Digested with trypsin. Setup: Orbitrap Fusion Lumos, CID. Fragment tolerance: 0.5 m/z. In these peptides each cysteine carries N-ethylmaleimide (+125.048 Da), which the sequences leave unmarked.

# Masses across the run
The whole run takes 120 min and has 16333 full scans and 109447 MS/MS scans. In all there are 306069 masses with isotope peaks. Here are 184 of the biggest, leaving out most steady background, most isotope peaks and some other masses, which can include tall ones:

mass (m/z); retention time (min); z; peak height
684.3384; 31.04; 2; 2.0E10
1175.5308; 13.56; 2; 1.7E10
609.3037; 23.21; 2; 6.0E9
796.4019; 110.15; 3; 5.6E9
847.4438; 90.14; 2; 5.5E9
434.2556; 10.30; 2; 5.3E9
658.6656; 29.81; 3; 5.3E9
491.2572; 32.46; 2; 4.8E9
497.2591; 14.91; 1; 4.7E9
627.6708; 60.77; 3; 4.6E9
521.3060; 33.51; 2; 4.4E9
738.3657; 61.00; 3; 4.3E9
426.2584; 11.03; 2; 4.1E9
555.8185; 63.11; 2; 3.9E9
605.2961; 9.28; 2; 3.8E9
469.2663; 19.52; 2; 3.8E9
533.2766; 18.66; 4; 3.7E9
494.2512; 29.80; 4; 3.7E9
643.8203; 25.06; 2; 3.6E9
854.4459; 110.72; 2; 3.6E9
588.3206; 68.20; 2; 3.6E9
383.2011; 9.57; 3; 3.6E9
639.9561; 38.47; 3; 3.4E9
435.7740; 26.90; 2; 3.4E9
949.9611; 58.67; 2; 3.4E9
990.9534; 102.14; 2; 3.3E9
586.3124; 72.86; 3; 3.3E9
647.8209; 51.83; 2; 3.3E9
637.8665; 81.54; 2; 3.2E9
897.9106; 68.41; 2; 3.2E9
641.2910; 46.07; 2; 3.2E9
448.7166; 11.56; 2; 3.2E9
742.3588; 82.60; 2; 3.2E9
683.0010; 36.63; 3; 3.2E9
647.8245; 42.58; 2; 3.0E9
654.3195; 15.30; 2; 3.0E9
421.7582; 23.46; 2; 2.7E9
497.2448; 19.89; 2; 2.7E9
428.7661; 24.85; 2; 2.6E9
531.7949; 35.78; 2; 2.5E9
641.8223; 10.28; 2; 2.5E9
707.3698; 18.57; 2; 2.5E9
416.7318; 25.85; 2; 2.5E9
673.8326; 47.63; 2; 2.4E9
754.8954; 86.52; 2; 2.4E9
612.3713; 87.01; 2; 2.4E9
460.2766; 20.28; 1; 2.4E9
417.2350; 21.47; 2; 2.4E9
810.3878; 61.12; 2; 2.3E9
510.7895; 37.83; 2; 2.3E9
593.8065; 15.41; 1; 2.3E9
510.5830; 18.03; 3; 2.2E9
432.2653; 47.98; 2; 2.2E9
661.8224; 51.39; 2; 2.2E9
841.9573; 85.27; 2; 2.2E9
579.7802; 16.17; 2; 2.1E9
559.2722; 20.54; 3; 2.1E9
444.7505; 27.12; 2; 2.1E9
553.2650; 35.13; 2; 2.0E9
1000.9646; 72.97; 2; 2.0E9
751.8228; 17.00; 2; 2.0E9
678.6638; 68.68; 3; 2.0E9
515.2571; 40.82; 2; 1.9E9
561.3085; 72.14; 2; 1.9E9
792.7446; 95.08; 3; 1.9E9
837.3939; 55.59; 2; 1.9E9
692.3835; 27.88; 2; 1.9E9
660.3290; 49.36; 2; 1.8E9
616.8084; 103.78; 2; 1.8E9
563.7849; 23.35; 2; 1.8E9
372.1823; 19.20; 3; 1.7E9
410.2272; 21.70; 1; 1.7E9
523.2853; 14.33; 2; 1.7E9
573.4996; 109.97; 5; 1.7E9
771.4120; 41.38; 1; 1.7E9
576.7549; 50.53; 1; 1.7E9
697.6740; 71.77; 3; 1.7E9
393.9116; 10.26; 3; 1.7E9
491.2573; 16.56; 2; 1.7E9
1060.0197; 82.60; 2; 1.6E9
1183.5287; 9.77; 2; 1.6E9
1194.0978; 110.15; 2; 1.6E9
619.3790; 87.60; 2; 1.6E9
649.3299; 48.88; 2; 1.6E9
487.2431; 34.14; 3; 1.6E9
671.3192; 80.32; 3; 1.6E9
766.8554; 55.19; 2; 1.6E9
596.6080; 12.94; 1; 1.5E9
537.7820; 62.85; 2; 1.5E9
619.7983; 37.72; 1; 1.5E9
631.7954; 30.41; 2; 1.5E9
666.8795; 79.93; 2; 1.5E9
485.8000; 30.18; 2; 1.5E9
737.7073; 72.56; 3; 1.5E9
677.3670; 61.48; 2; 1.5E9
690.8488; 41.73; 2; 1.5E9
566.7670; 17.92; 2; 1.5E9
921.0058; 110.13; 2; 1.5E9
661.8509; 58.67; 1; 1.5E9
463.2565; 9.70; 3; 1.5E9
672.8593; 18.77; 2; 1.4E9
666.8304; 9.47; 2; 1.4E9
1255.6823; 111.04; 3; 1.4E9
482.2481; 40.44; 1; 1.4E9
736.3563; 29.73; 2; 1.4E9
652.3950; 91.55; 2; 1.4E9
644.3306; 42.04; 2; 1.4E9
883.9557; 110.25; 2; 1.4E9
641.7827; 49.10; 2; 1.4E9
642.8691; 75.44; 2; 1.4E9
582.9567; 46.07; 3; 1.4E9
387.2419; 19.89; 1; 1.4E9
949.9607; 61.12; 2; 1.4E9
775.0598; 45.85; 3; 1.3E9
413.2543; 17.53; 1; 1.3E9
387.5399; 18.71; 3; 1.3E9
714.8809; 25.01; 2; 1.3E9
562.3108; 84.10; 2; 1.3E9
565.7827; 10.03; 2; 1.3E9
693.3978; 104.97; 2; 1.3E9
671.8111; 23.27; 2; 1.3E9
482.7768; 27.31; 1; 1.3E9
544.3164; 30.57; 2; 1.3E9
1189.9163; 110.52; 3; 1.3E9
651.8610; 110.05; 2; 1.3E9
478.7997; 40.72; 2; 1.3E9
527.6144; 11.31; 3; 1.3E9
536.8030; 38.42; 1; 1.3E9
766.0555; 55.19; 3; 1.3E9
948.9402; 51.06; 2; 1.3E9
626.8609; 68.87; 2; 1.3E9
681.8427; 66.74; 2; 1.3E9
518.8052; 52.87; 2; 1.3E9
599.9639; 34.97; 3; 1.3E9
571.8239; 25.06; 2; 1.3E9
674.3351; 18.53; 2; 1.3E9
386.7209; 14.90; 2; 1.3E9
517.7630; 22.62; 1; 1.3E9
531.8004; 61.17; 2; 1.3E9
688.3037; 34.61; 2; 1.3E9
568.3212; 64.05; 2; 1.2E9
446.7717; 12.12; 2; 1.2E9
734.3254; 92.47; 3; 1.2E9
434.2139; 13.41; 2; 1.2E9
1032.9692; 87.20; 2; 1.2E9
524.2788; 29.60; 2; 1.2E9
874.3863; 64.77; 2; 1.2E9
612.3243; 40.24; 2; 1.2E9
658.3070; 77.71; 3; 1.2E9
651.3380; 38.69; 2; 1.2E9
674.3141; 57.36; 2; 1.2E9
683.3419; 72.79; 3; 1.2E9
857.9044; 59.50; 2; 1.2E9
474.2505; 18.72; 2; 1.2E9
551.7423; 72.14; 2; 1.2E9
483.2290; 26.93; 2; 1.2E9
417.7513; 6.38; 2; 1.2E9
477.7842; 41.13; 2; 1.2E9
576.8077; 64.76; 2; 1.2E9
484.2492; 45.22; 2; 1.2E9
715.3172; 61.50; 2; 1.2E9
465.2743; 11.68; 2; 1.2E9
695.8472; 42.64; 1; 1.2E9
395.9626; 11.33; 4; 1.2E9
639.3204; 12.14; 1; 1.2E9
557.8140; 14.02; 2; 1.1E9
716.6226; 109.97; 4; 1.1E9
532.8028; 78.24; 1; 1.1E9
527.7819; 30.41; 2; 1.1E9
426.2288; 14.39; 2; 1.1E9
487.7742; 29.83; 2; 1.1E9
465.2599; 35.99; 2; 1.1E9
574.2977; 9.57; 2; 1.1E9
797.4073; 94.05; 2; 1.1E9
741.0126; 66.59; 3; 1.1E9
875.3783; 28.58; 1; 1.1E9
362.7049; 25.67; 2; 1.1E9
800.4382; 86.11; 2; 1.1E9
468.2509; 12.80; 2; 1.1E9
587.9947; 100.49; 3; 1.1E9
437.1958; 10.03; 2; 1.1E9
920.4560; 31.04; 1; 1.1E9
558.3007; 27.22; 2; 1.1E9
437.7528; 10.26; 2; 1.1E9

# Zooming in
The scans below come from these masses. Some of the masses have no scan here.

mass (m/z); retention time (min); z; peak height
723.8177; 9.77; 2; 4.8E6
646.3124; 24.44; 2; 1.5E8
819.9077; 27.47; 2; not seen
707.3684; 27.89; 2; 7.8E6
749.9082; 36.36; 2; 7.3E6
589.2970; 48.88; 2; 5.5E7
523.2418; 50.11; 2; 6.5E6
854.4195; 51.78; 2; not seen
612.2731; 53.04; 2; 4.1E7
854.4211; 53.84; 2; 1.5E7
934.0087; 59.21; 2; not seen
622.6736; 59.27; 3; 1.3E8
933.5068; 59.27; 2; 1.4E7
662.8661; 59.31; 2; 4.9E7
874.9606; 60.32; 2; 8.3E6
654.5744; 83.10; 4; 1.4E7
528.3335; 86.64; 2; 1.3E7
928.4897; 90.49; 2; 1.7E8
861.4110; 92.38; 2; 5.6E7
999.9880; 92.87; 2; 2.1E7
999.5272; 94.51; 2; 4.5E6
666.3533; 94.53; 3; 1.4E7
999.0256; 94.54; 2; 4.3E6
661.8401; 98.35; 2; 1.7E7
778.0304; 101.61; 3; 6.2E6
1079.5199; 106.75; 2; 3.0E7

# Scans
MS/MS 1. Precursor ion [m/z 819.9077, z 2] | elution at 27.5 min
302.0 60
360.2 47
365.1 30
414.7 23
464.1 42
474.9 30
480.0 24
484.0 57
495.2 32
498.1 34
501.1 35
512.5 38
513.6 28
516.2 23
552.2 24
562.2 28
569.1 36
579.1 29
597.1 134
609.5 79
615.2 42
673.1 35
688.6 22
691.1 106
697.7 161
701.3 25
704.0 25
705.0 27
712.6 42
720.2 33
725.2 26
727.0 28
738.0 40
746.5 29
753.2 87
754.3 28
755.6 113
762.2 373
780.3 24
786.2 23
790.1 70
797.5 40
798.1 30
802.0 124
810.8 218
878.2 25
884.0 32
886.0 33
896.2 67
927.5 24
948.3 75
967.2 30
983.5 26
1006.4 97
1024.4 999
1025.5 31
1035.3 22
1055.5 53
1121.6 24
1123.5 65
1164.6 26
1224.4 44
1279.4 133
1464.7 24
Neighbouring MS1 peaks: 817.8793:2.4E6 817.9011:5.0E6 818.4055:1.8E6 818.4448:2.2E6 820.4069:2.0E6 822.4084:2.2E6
Putative peptide: DEGLTVPHVSEDGRK (confidence 0.99)
Annotated peaks:
b3	302.0
y3	360.2
y8 2+	464.1
b5-H2O	498.1
b5	516.2
y10 2+	562.2
b6-H2O	597.1
b6	615.2
y6-H2O	673.1
y6	691.1
y13 2+	697.7
y14-H2O 2+	753.2
y14 2+	762.2
precursor-H2O 2+	810.8
b9	948.3
y9-H2O	1006.4
y9	1024.4
y9 M+1	1025.5
b10	1035.3
y10	1123.5
b11	1164.6
y11	1224.4
b12	1279.4

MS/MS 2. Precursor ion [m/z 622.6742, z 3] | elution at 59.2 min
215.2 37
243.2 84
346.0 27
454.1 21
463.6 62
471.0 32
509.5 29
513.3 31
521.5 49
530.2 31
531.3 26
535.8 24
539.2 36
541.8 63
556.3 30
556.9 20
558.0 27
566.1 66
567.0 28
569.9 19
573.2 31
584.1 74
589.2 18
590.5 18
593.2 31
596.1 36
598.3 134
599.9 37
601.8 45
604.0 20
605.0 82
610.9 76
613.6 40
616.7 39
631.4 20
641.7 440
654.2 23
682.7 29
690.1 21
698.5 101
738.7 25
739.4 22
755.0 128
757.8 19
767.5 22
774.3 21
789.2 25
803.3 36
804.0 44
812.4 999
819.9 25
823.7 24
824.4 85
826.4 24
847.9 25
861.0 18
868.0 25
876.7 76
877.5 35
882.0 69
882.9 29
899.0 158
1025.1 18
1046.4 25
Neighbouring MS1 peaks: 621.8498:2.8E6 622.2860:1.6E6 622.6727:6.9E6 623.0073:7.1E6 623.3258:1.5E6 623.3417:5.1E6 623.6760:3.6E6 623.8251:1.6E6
Putative peptide: LENNLSGLVHVSQISQK (confidence 0.99)
Annotated peaks:
a2	215.2
b2	243.2
y9 2+	513.3
b10 2+	539.2
y11 2+	598.3
y12 2+	641.7
y13 2+	698.5
y15 2+	812.4
b8-NH3	824.4

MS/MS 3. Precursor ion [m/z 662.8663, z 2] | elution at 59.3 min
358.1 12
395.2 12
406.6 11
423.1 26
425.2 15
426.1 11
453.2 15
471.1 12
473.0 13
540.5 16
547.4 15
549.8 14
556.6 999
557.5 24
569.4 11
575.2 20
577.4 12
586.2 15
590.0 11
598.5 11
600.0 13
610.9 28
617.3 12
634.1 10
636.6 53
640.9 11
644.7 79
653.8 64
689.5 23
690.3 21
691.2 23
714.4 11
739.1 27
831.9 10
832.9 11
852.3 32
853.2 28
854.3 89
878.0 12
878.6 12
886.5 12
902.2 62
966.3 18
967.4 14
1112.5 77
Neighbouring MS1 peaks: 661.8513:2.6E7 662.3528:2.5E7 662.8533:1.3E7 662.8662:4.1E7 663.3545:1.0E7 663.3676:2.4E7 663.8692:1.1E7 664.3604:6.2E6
Putative peptide: VLPIYQSTTFR (confidence 0.98)
Annotated peaks:
y9 2+	556.6
precursor-H2O 2+	653.8
y6	739.1
y9	1112.5

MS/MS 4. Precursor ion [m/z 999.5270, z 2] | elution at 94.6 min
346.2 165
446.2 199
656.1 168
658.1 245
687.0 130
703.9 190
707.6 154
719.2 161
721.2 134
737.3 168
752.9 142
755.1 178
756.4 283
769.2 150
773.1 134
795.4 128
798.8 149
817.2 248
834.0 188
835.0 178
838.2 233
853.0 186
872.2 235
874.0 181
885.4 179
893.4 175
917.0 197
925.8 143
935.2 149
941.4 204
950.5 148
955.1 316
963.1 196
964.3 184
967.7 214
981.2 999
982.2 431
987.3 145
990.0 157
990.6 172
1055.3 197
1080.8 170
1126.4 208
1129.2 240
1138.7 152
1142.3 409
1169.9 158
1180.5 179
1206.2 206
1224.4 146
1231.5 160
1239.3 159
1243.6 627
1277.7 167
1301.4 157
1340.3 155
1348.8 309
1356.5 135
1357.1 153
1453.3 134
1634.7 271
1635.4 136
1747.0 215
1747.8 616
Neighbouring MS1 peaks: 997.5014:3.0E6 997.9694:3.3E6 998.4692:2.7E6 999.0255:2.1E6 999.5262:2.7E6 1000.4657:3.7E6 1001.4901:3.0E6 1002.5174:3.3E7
Putative peptide: HLIGNDAFQEVDIVGITR via the M+1 peak (confidence 0.70)
Annotated peaks:
y4	446.2
y6	658.1
b7	721.2
y7-H2O	755.1
y7	773.1
y15 2+	817.2
y8	872.2
y16 2+	874.0
precursor-H2O 2+	990.0
y10	1129.2
b11	1224.4

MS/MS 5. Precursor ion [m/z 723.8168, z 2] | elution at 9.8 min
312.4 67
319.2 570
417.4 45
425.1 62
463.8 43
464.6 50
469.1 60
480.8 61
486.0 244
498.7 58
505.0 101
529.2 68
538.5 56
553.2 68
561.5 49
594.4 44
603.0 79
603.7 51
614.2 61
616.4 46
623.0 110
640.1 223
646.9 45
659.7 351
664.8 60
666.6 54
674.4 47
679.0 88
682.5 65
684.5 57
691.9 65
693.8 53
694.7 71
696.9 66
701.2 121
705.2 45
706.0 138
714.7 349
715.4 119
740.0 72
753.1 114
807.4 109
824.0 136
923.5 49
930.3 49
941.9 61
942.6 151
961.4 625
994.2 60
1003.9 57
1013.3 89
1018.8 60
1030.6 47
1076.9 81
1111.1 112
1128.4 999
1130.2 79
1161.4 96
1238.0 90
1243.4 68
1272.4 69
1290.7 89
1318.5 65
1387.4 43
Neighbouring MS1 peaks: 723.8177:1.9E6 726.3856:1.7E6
Putative peptide: REAECVEADSGR (confidence 0.99)
Annotated peaks:
y3	319.2
b4-NH3	469.1
b4	486.0
y5	505.0
y6-H2O	616.4
precursor-H2O 2+	714.7
y8	961.4
b8	1013.3
b9	1128.4
y10	1161.4
y11	1290.7

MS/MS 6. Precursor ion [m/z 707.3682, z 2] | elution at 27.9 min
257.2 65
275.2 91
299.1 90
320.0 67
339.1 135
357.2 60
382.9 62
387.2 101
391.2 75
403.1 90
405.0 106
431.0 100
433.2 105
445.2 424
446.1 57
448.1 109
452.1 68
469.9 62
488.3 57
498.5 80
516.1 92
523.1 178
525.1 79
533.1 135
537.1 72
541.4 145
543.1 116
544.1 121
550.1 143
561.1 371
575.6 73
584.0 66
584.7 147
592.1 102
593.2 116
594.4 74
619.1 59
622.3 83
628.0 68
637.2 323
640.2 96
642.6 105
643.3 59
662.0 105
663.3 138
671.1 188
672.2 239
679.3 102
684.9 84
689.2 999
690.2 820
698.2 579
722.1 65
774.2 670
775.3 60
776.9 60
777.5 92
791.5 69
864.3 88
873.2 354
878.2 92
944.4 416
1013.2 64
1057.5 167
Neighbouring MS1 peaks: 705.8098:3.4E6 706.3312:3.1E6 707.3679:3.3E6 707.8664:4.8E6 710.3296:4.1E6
Putative peptide: EVQLAVHSFGNGR (confidence 0.98)
Annotated peaks:
b3-H2O	339.1
b3	357.2
y4	403.1
b4-H2O	452.1
b4	469.9
b5-H2O	523.1
y5-NH3	533.1
b5	541.4
y5	550.1
y11 2+	593.2
y6-H2O	619.1
b6-H2O	622.3
y6	637.2
b6	640.2
y12 2+	642.6
precursor-H2O 2+	698.2
y7	774.2
y7 M+1	775.3
b8	864.3
y8	873.2
y9	944.4
y10	1057.5

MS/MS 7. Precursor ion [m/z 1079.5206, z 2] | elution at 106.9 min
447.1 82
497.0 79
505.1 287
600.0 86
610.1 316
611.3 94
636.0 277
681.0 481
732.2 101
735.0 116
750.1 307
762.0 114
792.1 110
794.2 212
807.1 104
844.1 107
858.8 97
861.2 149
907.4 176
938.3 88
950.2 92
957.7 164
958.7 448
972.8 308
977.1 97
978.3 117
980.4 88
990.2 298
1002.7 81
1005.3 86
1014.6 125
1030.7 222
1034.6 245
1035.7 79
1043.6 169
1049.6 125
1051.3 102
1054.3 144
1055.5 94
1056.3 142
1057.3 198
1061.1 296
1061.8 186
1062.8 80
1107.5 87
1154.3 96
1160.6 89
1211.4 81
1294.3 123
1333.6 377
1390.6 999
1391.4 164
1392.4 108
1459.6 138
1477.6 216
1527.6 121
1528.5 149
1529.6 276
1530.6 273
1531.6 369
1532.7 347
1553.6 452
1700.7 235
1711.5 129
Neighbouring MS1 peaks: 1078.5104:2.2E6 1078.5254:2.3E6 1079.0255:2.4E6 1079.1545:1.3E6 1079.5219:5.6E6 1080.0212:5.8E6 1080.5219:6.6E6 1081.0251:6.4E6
Putative peptide: GEGLTFYGPEEALIAYNEGK (confidence 0.99)
Annotated peaks:
y4	447.1
y5	610.1
y5 M+1	611.3
y6	681.0
b7-H2O	750.1
y7	794.2
y8	907.4
y9	978.3
b10	1051.3
y10	1107.5
y12	1333.6
y13	1390.6
y13 M+1	1391.4
b14-H2O	1459.6
b14	1477.6
y14	1553.6
y15	1700.7

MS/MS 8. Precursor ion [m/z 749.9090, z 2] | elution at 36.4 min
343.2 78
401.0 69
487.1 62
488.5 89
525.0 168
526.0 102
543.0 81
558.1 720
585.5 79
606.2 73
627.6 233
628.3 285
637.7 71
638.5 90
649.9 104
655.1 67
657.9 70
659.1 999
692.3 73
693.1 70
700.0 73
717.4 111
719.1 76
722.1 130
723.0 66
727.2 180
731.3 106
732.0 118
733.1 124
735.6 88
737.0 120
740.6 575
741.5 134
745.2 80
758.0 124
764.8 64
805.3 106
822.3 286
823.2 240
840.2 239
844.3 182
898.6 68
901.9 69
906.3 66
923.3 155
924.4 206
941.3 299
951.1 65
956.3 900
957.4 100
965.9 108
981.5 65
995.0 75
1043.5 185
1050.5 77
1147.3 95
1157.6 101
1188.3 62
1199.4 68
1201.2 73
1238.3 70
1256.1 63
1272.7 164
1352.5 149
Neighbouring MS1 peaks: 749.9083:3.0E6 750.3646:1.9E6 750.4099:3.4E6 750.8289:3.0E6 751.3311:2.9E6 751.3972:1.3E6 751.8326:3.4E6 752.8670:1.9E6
Putative peptide: ILDNSPTVTPSQVK (confidence 0.99)
Annotated peaks:
b5-H2O	525.0
b5	543.0
y5	558.1
y6	659.1
precursor-H2O 2+	740.6
b8-H2O	822.3
b8	840.2
b9-H2O	923.3
b9	941.3
y9	956.3
y9 M+1	957.4
y10	1043.5
y11	1157.6
b13	1352.5

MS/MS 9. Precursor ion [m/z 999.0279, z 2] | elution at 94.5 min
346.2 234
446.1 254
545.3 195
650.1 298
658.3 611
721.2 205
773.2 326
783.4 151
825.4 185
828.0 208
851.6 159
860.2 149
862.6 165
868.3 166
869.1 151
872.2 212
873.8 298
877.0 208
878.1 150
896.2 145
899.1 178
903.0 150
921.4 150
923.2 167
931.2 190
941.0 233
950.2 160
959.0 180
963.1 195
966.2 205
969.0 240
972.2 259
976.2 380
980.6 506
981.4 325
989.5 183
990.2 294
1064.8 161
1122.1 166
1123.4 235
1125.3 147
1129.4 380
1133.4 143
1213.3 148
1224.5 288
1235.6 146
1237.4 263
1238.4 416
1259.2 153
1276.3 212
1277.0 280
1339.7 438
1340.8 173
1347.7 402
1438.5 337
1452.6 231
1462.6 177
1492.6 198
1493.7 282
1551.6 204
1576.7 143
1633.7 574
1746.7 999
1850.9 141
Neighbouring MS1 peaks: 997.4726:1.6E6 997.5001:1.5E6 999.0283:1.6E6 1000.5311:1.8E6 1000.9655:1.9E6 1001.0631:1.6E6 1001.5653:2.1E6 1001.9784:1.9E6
Putative peptide: HLIGNDAFQEVDIVGITR (confidence 0.99)
Annotated peaks:
b3-H2O	346.2
y4	446.1
y5	545.3
b6	650.1
y6	658.3
b7	721.2
y7	773.2
b8	868.3
y8	872.2
y16 2+	873.8
precursor-H2O 2+	990.2
b10	1125.3
y10	1129.4
b11	1224.5
b12	1339.7
b12 M+1	1340.8
y12	1347.7
b13	1452.6
y13	1462.6
b14	1551.6
y14	1576.7
y15	1633.7
y16	1746.7

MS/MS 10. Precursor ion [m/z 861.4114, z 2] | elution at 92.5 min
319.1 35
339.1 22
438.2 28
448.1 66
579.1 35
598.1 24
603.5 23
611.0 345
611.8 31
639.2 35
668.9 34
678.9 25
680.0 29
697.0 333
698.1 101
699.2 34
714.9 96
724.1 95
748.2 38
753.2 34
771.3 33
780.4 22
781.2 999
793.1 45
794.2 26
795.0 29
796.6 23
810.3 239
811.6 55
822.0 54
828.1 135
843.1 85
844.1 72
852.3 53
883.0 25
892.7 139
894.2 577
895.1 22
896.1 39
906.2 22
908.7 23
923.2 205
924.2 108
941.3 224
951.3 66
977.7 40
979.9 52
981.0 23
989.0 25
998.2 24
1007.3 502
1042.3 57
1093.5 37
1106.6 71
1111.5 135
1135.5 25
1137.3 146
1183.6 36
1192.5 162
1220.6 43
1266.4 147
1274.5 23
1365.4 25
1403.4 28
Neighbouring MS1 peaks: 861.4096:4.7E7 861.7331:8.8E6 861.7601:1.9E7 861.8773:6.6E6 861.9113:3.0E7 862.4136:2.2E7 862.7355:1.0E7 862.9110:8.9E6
Putative peptide: ESGCNVIIGLYEGSR (confidence 0.99)
Annotated peaks:
y3	319.1
y4	448.1
b5-H2O	598.1
y5	611.0
b6-H2O	697.0
b6	714.9
y6	724.1
y13 2+	753.2
y7	781.2
b7-H2O	810.3
b7	828.1
precursor-H2O 2+	852.3
y8	894.2
y8 M+1	895.1
b8-H2O	923.2
b8	941.3
b9	998.2
y9	1007.3
b10-H2O	1093.5
y10	1106.6
b10	1111.5
y11	1220.6
b11	1274.5
b12	1403.4

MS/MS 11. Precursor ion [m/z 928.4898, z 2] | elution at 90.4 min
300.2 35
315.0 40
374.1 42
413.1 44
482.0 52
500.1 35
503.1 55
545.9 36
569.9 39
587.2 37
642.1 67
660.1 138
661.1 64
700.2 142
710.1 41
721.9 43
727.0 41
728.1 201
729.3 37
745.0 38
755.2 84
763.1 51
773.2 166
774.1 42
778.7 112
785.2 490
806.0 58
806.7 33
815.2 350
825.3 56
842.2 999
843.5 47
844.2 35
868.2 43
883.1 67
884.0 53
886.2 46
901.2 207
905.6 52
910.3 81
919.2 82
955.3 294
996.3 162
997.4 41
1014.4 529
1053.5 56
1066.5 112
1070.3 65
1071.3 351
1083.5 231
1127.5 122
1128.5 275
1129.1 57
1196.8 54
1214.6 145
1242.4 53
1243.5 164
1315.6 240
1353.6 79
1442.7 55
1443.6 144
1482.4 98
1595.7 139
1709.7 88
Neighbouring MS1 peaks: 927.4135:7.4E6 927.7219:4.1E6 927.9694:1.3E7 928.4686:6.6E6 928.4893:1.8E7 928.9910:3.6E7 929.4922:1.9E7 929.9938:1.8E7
Putative peptide: LLWQTMQIGGPQELNK (confidence 0.99)
Annotated peaks:
y3	374.1
b3	413.1
y4	503.1
b5	642.1
y6-H2O	710.1
y6	728.1
y6 M+1	729.3
b6-H2O	755.2
b6	773.2
b6 M+1	774.1
y7	785.2
y14 2+	815.2
y8-NH3	825.3
y8	842.2
b7-H2O	883.1
b7	901.2
precursor-H2O 2+	919.2
y9	955.3
b8-H2O	996.3
b8	1014.4
b9-H2O	1053.5
y10-NH3	1066.5
b9	1071.3
y10	1083.5
b10	1128.5
y11	1214.6
y12	1315.6
b12	1353.6
y13	1443.6
b13	1482.4
b14	1595.7
b15	1709.7

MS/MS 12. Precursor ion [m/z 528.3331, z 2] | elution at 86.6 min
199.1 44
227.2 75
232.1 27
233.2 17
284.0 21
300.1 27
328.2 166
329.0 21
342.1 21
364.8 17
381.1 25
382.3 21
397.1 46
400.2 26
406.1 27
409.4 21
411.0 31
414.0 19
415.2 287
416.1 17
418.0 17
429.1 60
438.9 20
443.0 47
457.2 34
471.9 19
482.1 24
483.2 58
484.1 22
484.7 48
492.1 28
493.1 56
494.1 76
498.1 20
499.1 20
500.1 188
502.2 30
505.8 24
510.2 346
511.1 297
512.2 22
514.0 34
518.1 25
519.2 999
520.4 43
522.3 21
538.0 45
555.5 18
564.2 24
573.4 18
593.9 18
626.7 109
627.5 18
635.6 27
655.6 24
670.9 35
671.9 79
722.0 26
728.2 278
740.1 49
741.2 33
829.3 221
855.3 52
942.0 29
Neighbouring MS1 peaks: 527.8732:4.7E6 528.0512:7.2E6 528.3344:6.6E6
Putative peptide: ILTPIPVFR (confidence 0.90)
Annotated peaks:
a2	199.1
b2	227.2
a3	300.1
b3	328.2
y7 2+	415.2
y4-H2O	500.1
a5	510.2
y4	518.1
precursor-H2O 2+	519.2
y6	728.2
y7	829.3

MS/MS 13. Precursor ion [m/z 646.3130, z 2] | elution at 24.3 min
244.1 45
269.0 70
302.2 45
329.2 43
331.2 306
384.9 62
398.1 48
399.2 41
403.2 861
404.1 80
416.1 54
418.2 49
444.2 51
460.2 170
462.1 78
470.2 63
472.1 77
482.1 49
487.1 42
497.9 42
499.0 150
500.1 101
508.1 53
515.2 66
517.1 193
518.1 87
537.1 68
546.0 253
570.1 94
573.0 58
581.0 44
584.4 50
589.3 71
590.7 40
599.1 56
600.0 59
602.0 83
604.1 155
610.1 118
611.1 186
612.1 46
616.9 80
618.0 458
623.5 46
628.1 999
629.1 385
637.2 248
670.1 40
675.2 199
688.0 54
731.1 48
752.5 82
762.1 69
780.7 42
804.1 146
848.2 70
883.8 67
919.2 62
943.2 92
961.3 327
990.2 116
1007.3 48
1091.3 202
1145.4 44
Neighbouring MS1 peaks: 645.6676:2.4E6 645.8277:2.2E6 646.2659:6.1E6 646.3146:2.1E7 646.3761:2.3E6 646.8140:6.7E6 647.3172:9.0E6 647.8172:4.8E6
Putative peptide: SLTWEASGEPSK (confidence 0.99)
Annotated peaks:
b3	302.2
y3	331.2
y4	460.2
b4-H2O	470.2
y5-H2O	499.0
y5	517.1
y5 M+1	518.1
y10 2+	546.0
b5-H2O	599.1
y6	604.1
precursor-H2O 2+	637.2
b6-H2O	670.1
y7	675.2
y8	804.1
b9-H2O	943.2
b9	961.3
y9	990.2
y10	1091.3
b11	1145.4

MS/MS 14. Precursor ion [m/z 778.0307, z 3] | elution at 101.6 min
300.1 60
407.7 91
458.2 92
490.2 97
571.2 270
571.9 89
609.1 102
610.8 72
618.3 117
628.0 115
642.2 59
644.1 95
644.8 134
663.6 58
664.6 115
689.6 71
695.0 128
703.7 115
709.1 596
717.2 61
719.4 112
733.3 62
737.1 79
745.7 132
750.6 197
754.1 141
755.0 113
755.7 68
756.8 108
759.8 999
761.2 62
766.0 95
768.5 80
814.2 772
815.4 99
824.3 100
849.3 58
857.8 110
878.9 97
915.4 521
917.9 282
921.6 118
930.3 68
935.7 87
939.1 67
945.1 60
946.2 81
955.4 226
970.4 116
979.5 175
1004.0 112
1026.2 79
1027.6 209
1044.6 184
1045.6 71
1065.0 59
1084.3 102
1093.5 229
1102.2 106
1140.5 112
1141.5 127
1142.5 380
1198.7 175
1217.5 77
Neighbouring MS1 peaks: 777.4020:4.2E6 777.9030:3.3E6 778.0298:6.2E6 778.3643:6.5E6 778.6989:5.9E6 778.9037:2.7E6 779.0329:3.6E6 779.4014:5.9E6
Putative peptide: RDFYLEMFDAETPVQDDIK (confidence 0.99)
Annotated peaks:
y7 2+	407.7
y8 2+	458.2
y4	490.2
b9 2+	609.1
y5	618.3
b10 2+	644.8
y12 2+	689.6
b11 2+	709.1
y6	717.2
b12 2+	759.8
y7	814.2
y7 M+1	815.4
b6	824.3
b14 2+	857.8
y8	915.4
b7	955.4
b16-H2O 2+	970.4
b16 2+	979.5
y9	1044.6
y9 M+1	1045.6
b8-H2O or b18-H2O 2+	1084.3
b18 2+	1093.5
b8	1102.2
b9	1217.5

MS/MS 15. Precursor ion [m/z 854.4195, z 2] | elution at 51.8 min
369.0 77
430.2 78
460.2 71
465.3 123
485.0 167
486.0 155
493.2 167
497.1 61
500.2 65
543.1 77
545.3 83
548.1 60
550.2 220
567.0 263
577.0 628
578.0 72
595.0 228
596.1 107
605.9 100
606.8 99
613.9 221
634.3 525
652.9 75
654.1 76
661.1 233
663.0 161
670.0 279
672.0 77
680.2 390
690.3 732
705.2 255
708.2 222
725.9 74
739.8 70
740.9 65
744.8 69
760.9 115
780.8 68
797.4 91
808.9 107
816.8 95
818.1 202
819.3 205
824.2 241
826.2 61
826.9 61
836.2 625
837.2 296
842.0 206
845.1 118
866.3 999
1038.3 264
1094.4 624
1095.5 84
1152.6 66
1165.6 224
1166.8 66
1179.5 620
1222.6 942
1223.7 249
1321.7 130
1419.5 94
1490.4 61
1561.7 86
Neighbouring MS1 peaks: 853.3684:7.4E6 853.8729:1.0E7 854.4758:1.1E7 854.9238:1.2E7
Putative peptide: GEAEVGACPVGGAPVAAK (confidence 0.99)
Annotated peaks:
b4-H2O	369.0
y5	485.0
b6	543.1
y7-H2O	595.0
b7	613.9
y14 2+	661.1
y8	670.0
y15 2+	725.9
y17-H2O 2+	816.8
b8-H2O	824.2
b8	842.0
precursor-H2O 2+	845.1
y10	866.3
b10	1038.3
y11	1094.4
y11 M+1	1095.5
y12	1165.6
y13	1222.6
y13 M+1	1223.7
y14	1321.7
b15	1419.5
b16	1490.4
b17	1561.7

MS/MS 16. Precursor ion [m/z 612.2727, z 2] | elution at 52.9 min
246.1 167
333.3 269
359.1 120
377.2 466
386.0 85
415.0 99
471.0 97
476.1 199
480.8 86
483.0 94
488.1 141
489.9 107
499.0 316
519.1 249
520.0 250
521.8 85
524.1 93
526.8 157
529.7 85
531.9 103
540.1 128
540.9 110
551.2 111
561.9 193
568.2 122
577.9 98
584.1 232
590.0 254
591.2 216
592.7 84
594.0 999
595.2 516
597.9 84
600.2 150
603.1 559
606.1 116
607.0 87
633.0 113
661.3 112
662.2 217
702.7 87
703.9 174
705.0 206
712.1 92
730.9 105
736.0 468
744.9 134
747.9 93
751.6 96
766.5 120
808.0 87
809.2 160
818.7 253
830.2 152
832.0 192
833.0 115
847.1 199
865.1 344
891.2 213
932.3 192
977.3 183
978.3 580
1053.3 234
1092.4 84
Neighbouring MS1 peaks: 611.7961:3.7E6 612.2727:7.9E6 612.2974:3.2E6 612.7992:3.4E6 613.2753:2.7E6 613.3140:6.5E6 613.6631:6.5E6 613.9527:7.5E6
Putative peptide: MNLEEMVSDR (confidence 0.99)
Annotated peaks:
b2	246.1
b3	359.1
y3	377.2
b4-NH3	471.0
y4	476.1
b4	488.1
b5-NH3	600.2
precursor-H2O 2+	603.1
y6	736.0
b7-NH3	830.2
b7	847.1
y7	865.1
y8	978.3
y9	1092.4

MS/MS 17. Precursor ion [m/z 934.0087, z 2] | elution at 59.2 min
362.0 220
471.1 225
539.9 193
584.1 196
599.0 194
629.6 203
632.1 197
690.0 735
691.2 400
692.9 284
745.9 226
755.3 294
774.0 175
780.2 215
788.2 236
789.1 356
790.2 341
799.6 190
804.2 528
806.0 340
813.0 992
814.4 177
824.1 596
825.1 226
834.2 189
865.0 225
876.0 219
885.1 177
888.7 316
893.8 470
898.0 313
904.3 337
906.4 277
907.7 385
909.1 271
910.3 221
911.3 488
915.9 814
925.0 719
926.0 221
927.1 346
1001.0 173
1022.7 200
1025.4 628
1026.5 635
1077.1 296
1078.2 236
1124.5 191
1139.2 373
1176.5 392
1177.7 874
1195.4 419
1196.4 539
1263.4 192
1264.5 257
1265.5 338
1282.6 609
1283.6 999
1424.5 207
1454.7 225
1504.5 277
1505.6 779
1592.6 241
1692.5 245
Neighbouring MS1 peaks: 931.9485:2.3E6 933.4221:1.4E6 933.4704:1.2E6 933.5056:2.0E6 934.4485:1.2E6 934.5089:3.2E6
Putative peptide: LENNLSGLVHVSQISQK via the M+1 peak (confidence 0.98)
Annotated peaks:
y3	362.0
b4	471.1
b5	584.1
y6	690.0
y6 M+1	691.2
y14 2+	755.3
y7	789.1
y9	1025.4
b11	1176.5
y11	1195.4
b12	1263.4
y12-H2O	1264.5
y12	1282.6
b14	1504.5

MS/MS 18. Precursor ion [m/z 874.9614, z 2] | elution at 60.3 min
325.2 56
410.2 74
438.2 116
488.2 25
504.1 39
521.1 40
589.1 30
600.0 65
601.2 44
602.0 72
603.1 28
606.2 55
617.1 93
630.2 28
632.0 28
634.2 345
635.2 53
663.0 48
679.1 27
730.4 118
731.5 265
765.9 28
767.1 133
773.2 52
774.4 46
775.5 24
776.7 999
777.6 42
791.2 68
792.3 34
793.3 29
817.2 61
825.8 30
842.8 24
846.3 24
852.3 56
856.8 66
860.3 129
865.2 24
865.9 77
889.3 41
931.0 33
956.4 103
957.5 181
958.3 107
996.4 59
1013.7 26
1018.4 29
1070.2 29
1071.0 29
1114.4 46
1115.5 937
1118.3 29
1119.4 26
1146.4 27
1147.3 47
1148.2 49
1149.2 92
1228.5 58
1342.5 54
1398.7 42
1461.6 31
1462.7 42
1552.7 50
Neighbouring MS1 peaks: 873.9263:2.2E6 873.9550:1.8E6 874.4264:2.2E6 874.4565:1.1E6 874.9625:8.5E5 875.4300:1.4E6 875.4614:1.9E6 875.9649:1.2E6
Putative peptide: PVPLNIPSAPSSTPESR (confidence 0.99)
Annotated peaks:
y4	488.2
b5-NH3	504.1
b5	521.1
y5	589.1
b6-NH3	617.1
b6	634.2
b6 M+1	635.2
b7	731.5
y15 2+	776.7
y8	860.3
precursor-H2O 2+	865.9
b9	889.3
y10	1018.4
y11	1115.5
y12	1228.5
y13	1342.5
y15	1552.7

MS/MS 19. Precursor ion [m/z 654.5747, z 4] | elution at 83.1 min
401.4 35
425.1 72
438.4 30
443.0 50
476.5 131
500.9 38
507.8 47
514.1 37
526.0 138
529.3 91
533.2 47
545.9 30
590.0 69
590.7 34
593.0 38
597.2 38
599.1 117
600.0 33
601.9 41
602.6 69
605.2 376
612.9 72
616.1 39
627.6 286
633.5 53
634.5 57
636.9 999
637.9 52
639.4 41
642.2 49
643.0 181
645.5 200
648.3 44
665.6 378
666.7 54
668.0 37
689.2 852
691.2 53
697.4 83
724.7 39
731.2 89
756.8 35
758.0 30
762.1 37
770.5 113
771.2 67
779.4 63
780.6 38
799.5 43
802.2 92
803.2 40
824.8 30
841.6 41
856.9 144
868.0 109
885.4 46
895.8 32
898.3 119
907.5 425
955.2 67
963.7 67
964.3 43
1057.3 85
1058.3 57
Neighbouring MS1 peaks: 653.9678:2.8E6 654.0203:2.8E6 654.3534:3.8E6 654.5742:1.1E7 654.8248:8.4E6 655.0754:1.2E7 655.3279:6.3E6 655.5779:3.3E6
Putative peptide: FIRDTEAHFNVPLGDTLYTYDK (confidence 0.98)
Annotated peaks:
y3	425.1
b12 3+ or b8-H2O 2+	476.5
y4	526.0
b16 3+ or a5	605.2
b17 3+ or y11 2+	643.0
b11 2+	665.6
y5	689.2
b18 3+	697.4
b19 3+	731.2
y6	802.2
y6 M+1	803.2
b15 2+	856.9
y7-H2O	885.4
b16-H2O 2+	898.3
b16 2+	907.5
y9-H2O	1057.3
y9-H2O M+1	1058.3

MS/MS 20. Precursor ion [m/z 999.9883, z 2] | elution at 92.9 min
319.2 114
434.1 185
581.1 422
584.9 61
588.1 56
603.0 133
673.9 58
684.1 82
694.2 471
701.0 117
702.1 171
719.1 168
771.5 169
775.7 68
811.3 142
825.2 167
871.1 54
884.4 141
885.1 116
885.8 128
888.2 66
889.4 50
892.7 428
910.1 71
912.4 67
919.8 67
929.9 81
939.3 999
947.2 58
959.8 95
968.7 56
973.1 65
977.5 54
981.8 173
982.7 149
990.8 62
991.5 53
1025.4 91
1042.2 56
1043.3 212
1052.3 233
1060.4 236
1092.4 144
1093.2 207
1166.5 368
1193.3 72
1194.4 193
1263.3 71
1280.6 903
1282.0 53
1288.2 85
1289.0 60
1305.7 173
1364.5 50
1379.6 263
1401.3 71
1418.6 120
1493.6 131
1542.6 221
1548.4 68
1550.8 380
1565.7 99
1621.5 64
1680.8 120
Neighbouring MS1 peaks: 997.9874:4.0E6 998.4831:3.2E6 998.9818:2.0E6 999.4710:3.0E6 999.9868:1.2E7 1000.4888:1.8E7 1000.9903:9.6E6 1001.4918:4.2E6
Putative peptide: LTYAGNVNNINMLFDSGR (confidence 0.99)
Annotated peaks:
y3	319.2
y4	434.1
y5	581.1
b6-NH3	603.0
y6	694.2
b7-NH3	702.1
y14 2+	775.7
y15 2+	811.3
y7	825.2
y16 2+	892.7
y8	939.3
b9	947.2
precursor-H2O 2+	990.8
b10-NH3	1043.3
y9	1052.3
b10	1060.4
y10	1166.5
y11	1280.6
y12	1379.6
b13	1418.6
y13	1493.6
y14	1550.8
b14	1565.7
y15	1621.5
b15	1680.8

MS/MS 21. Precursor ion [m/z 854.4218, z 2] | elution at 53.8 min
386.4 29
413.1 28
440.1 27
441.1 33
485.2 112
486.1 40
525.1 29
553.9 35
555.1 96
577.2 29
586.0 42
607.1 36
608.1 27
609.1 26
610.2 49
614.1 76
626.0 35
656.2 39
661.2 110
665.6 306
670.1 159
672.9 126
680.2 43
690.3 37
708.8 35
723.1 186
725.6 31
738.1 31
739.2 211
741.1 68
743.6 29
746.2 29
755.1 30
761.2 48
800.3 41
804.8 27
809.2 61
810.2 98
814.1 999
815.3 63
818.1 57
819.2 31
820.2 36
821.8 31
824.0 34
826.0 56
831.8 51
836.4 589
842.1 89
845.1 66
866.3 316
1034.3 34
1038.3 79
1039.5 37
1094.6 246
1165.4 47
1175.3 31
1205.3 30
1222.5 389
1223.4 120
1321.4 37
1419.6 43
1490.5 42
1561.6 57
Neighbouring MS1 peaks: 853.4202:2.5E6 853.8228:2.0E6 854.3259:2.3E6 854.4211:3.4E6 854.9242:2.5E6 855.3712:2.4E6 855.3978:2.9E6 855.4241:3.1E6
The same precursor as scan 15, but 2 min later. Shared peaks include scan 15's b17, y5, y8, y10, y11, y12, y13 and y14 2+.
Putative peptide: GEAEVGACPVGGAPVAAK (confidence 0.99)
Annotated peaks:
y5	485.2
b5	486.1
b6-H2O	525.1
b7	614.1
y14 2+	661.2
y8	670.1
a8	814.1
b8	842.1
y10	866.3
b10	1038.3
y11	1094.6
y12	1165.4
b13-H2O	1205.3
y13	1222.5
b13	1223.4
b15	1419.6
b16	1490.5
b17	1561.6

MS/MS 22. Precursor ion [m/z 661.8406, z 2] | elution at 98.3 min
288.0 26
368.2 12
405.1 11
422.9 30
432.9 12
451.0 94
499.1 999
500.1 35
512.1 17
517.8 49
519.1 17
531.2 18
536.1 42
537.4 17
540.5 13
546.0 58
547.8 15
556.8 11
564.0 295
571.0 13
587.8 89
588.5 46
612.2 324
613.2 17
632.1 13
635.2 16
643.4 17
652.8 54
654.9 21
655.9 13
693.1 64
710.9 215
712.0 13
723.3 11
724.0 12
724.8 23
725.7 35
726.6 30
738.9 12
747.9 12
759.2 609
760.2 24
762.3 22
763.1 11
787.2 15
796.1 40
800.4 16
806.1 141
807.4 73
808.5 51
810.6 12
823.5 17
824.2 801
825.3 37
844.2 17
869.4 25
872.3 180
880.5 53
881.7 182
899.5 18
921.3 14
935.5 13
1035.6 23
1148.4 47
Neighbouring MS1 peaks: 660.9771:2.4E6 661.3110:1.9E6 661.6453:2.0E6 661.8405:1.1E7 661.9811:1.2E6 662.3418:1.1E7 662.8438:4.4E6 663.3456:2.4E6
Putative peptide: N[+0.9840]GDYLFIPQVR (confidence 0.99)
Annotated peaks:
b3	288.0
a4	422.9
b4	451.0
y4	499.1
y4 M+1	500.1
a5	536.1
b5-H2O	546.0
b5	564.0
y5	612.2
y5 M+1	613.2
precursor-H2O 2+	652.8
b6-H2O	693.1
b6	710.9
b6 M+1	712.0
y6	759.2
y6 M+1	760.2
b7-H2O	806.1
b7	824.2
b7 M+1	825.3
y7	872.3
y8	1035.6
b10	1148.4

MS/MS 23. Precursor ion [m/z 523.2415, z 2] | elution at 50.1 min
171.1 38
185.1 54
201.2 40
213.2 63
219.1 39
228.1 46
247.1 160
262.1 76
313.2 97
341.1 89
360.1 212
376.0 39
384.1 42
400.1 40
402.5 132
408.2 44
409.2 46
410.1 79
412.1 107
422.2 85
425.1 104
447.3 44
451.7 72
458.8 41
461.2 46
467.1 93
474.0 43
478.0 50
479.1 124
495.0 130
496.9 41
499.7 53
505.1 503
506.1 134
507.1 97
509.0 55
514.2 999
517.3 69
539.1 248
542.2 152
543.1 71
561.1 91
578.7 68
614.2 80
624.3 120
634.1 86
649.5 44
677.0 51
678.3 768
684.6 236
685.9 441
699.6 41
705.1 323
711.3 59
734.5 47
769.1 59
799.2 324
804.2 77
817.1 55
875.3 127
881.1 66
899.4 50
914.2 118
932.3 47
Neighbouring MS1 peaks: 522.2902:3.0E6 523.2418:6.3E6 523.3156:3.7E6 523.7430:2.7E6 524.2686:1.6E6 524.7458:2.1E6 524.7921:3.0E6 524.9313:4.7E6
Putative peptide: MDLFNYSR (confidence 0.99)
Annotated peaks:
a2	219.1
b2	247.1
y2	262.1
b3	360.1
y6 2+	400.1
y3	425.1
a4	479.1
precursor-H2O 2+	514.2
y4	539.1
y5	685.9
y6	799.2
y7	914.2

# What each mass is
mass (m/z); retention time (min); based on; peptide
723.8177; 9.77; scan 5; REAECVEADSGR
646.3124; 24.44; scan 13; SLTWEASGEPSK
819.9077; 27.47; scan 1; DEGLTVPHVSEDGRK
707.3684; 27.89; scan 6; EVQLAVHSFGNGR
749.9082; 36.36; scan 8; ILDNSPTVTPSQVK
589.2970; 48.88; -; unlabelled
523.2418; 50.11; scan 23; MDLFNYSR
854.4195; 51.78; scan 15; GEAEVGACPVGGAPVAAK
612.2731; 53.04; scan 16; MNLEEMVSDR
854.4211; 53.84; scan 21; GEAEVGACPVGGAPVAAK
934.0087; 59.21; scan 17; LENNLSGLVHVSQISQK via the M+1 peak
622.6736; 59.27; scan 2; LENNLSGLVHVSQISQK
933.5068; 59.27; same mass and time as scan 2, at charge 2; LENNLSGLVHVSQISQK
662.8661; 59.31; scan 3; VLPIYQSTTFR
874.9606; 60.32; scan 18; PVPLNIPSAPSSTPESR
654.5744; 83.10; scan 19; FIRDTEAHFNVPLGDTLYTYDK
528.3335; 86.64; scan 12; ILTPIPVFR
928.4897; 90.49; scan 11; LLWQTMQIGGPQELNK
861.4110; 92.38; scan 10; ESGCNVIIGLYEGSR
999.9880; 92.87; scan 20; LTYAGNVNNINMLFDSGR
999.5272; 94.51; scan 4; HLIGNDAFQEVDIVGITR via the M+1 peak (uncertain)
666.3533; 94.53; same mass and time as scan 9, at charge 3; HLIGNDAFQEVDIVGITR
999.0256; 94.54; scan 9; HLIGNDAFQEVDIVGITR
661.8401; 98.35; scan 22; N[+0.9840]GDYLFIPQVR
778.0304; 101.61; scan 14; RDFYLEMFDAETPVQDDIK
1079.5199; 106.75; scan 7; GEGLTFYGPEEALIAYNEGK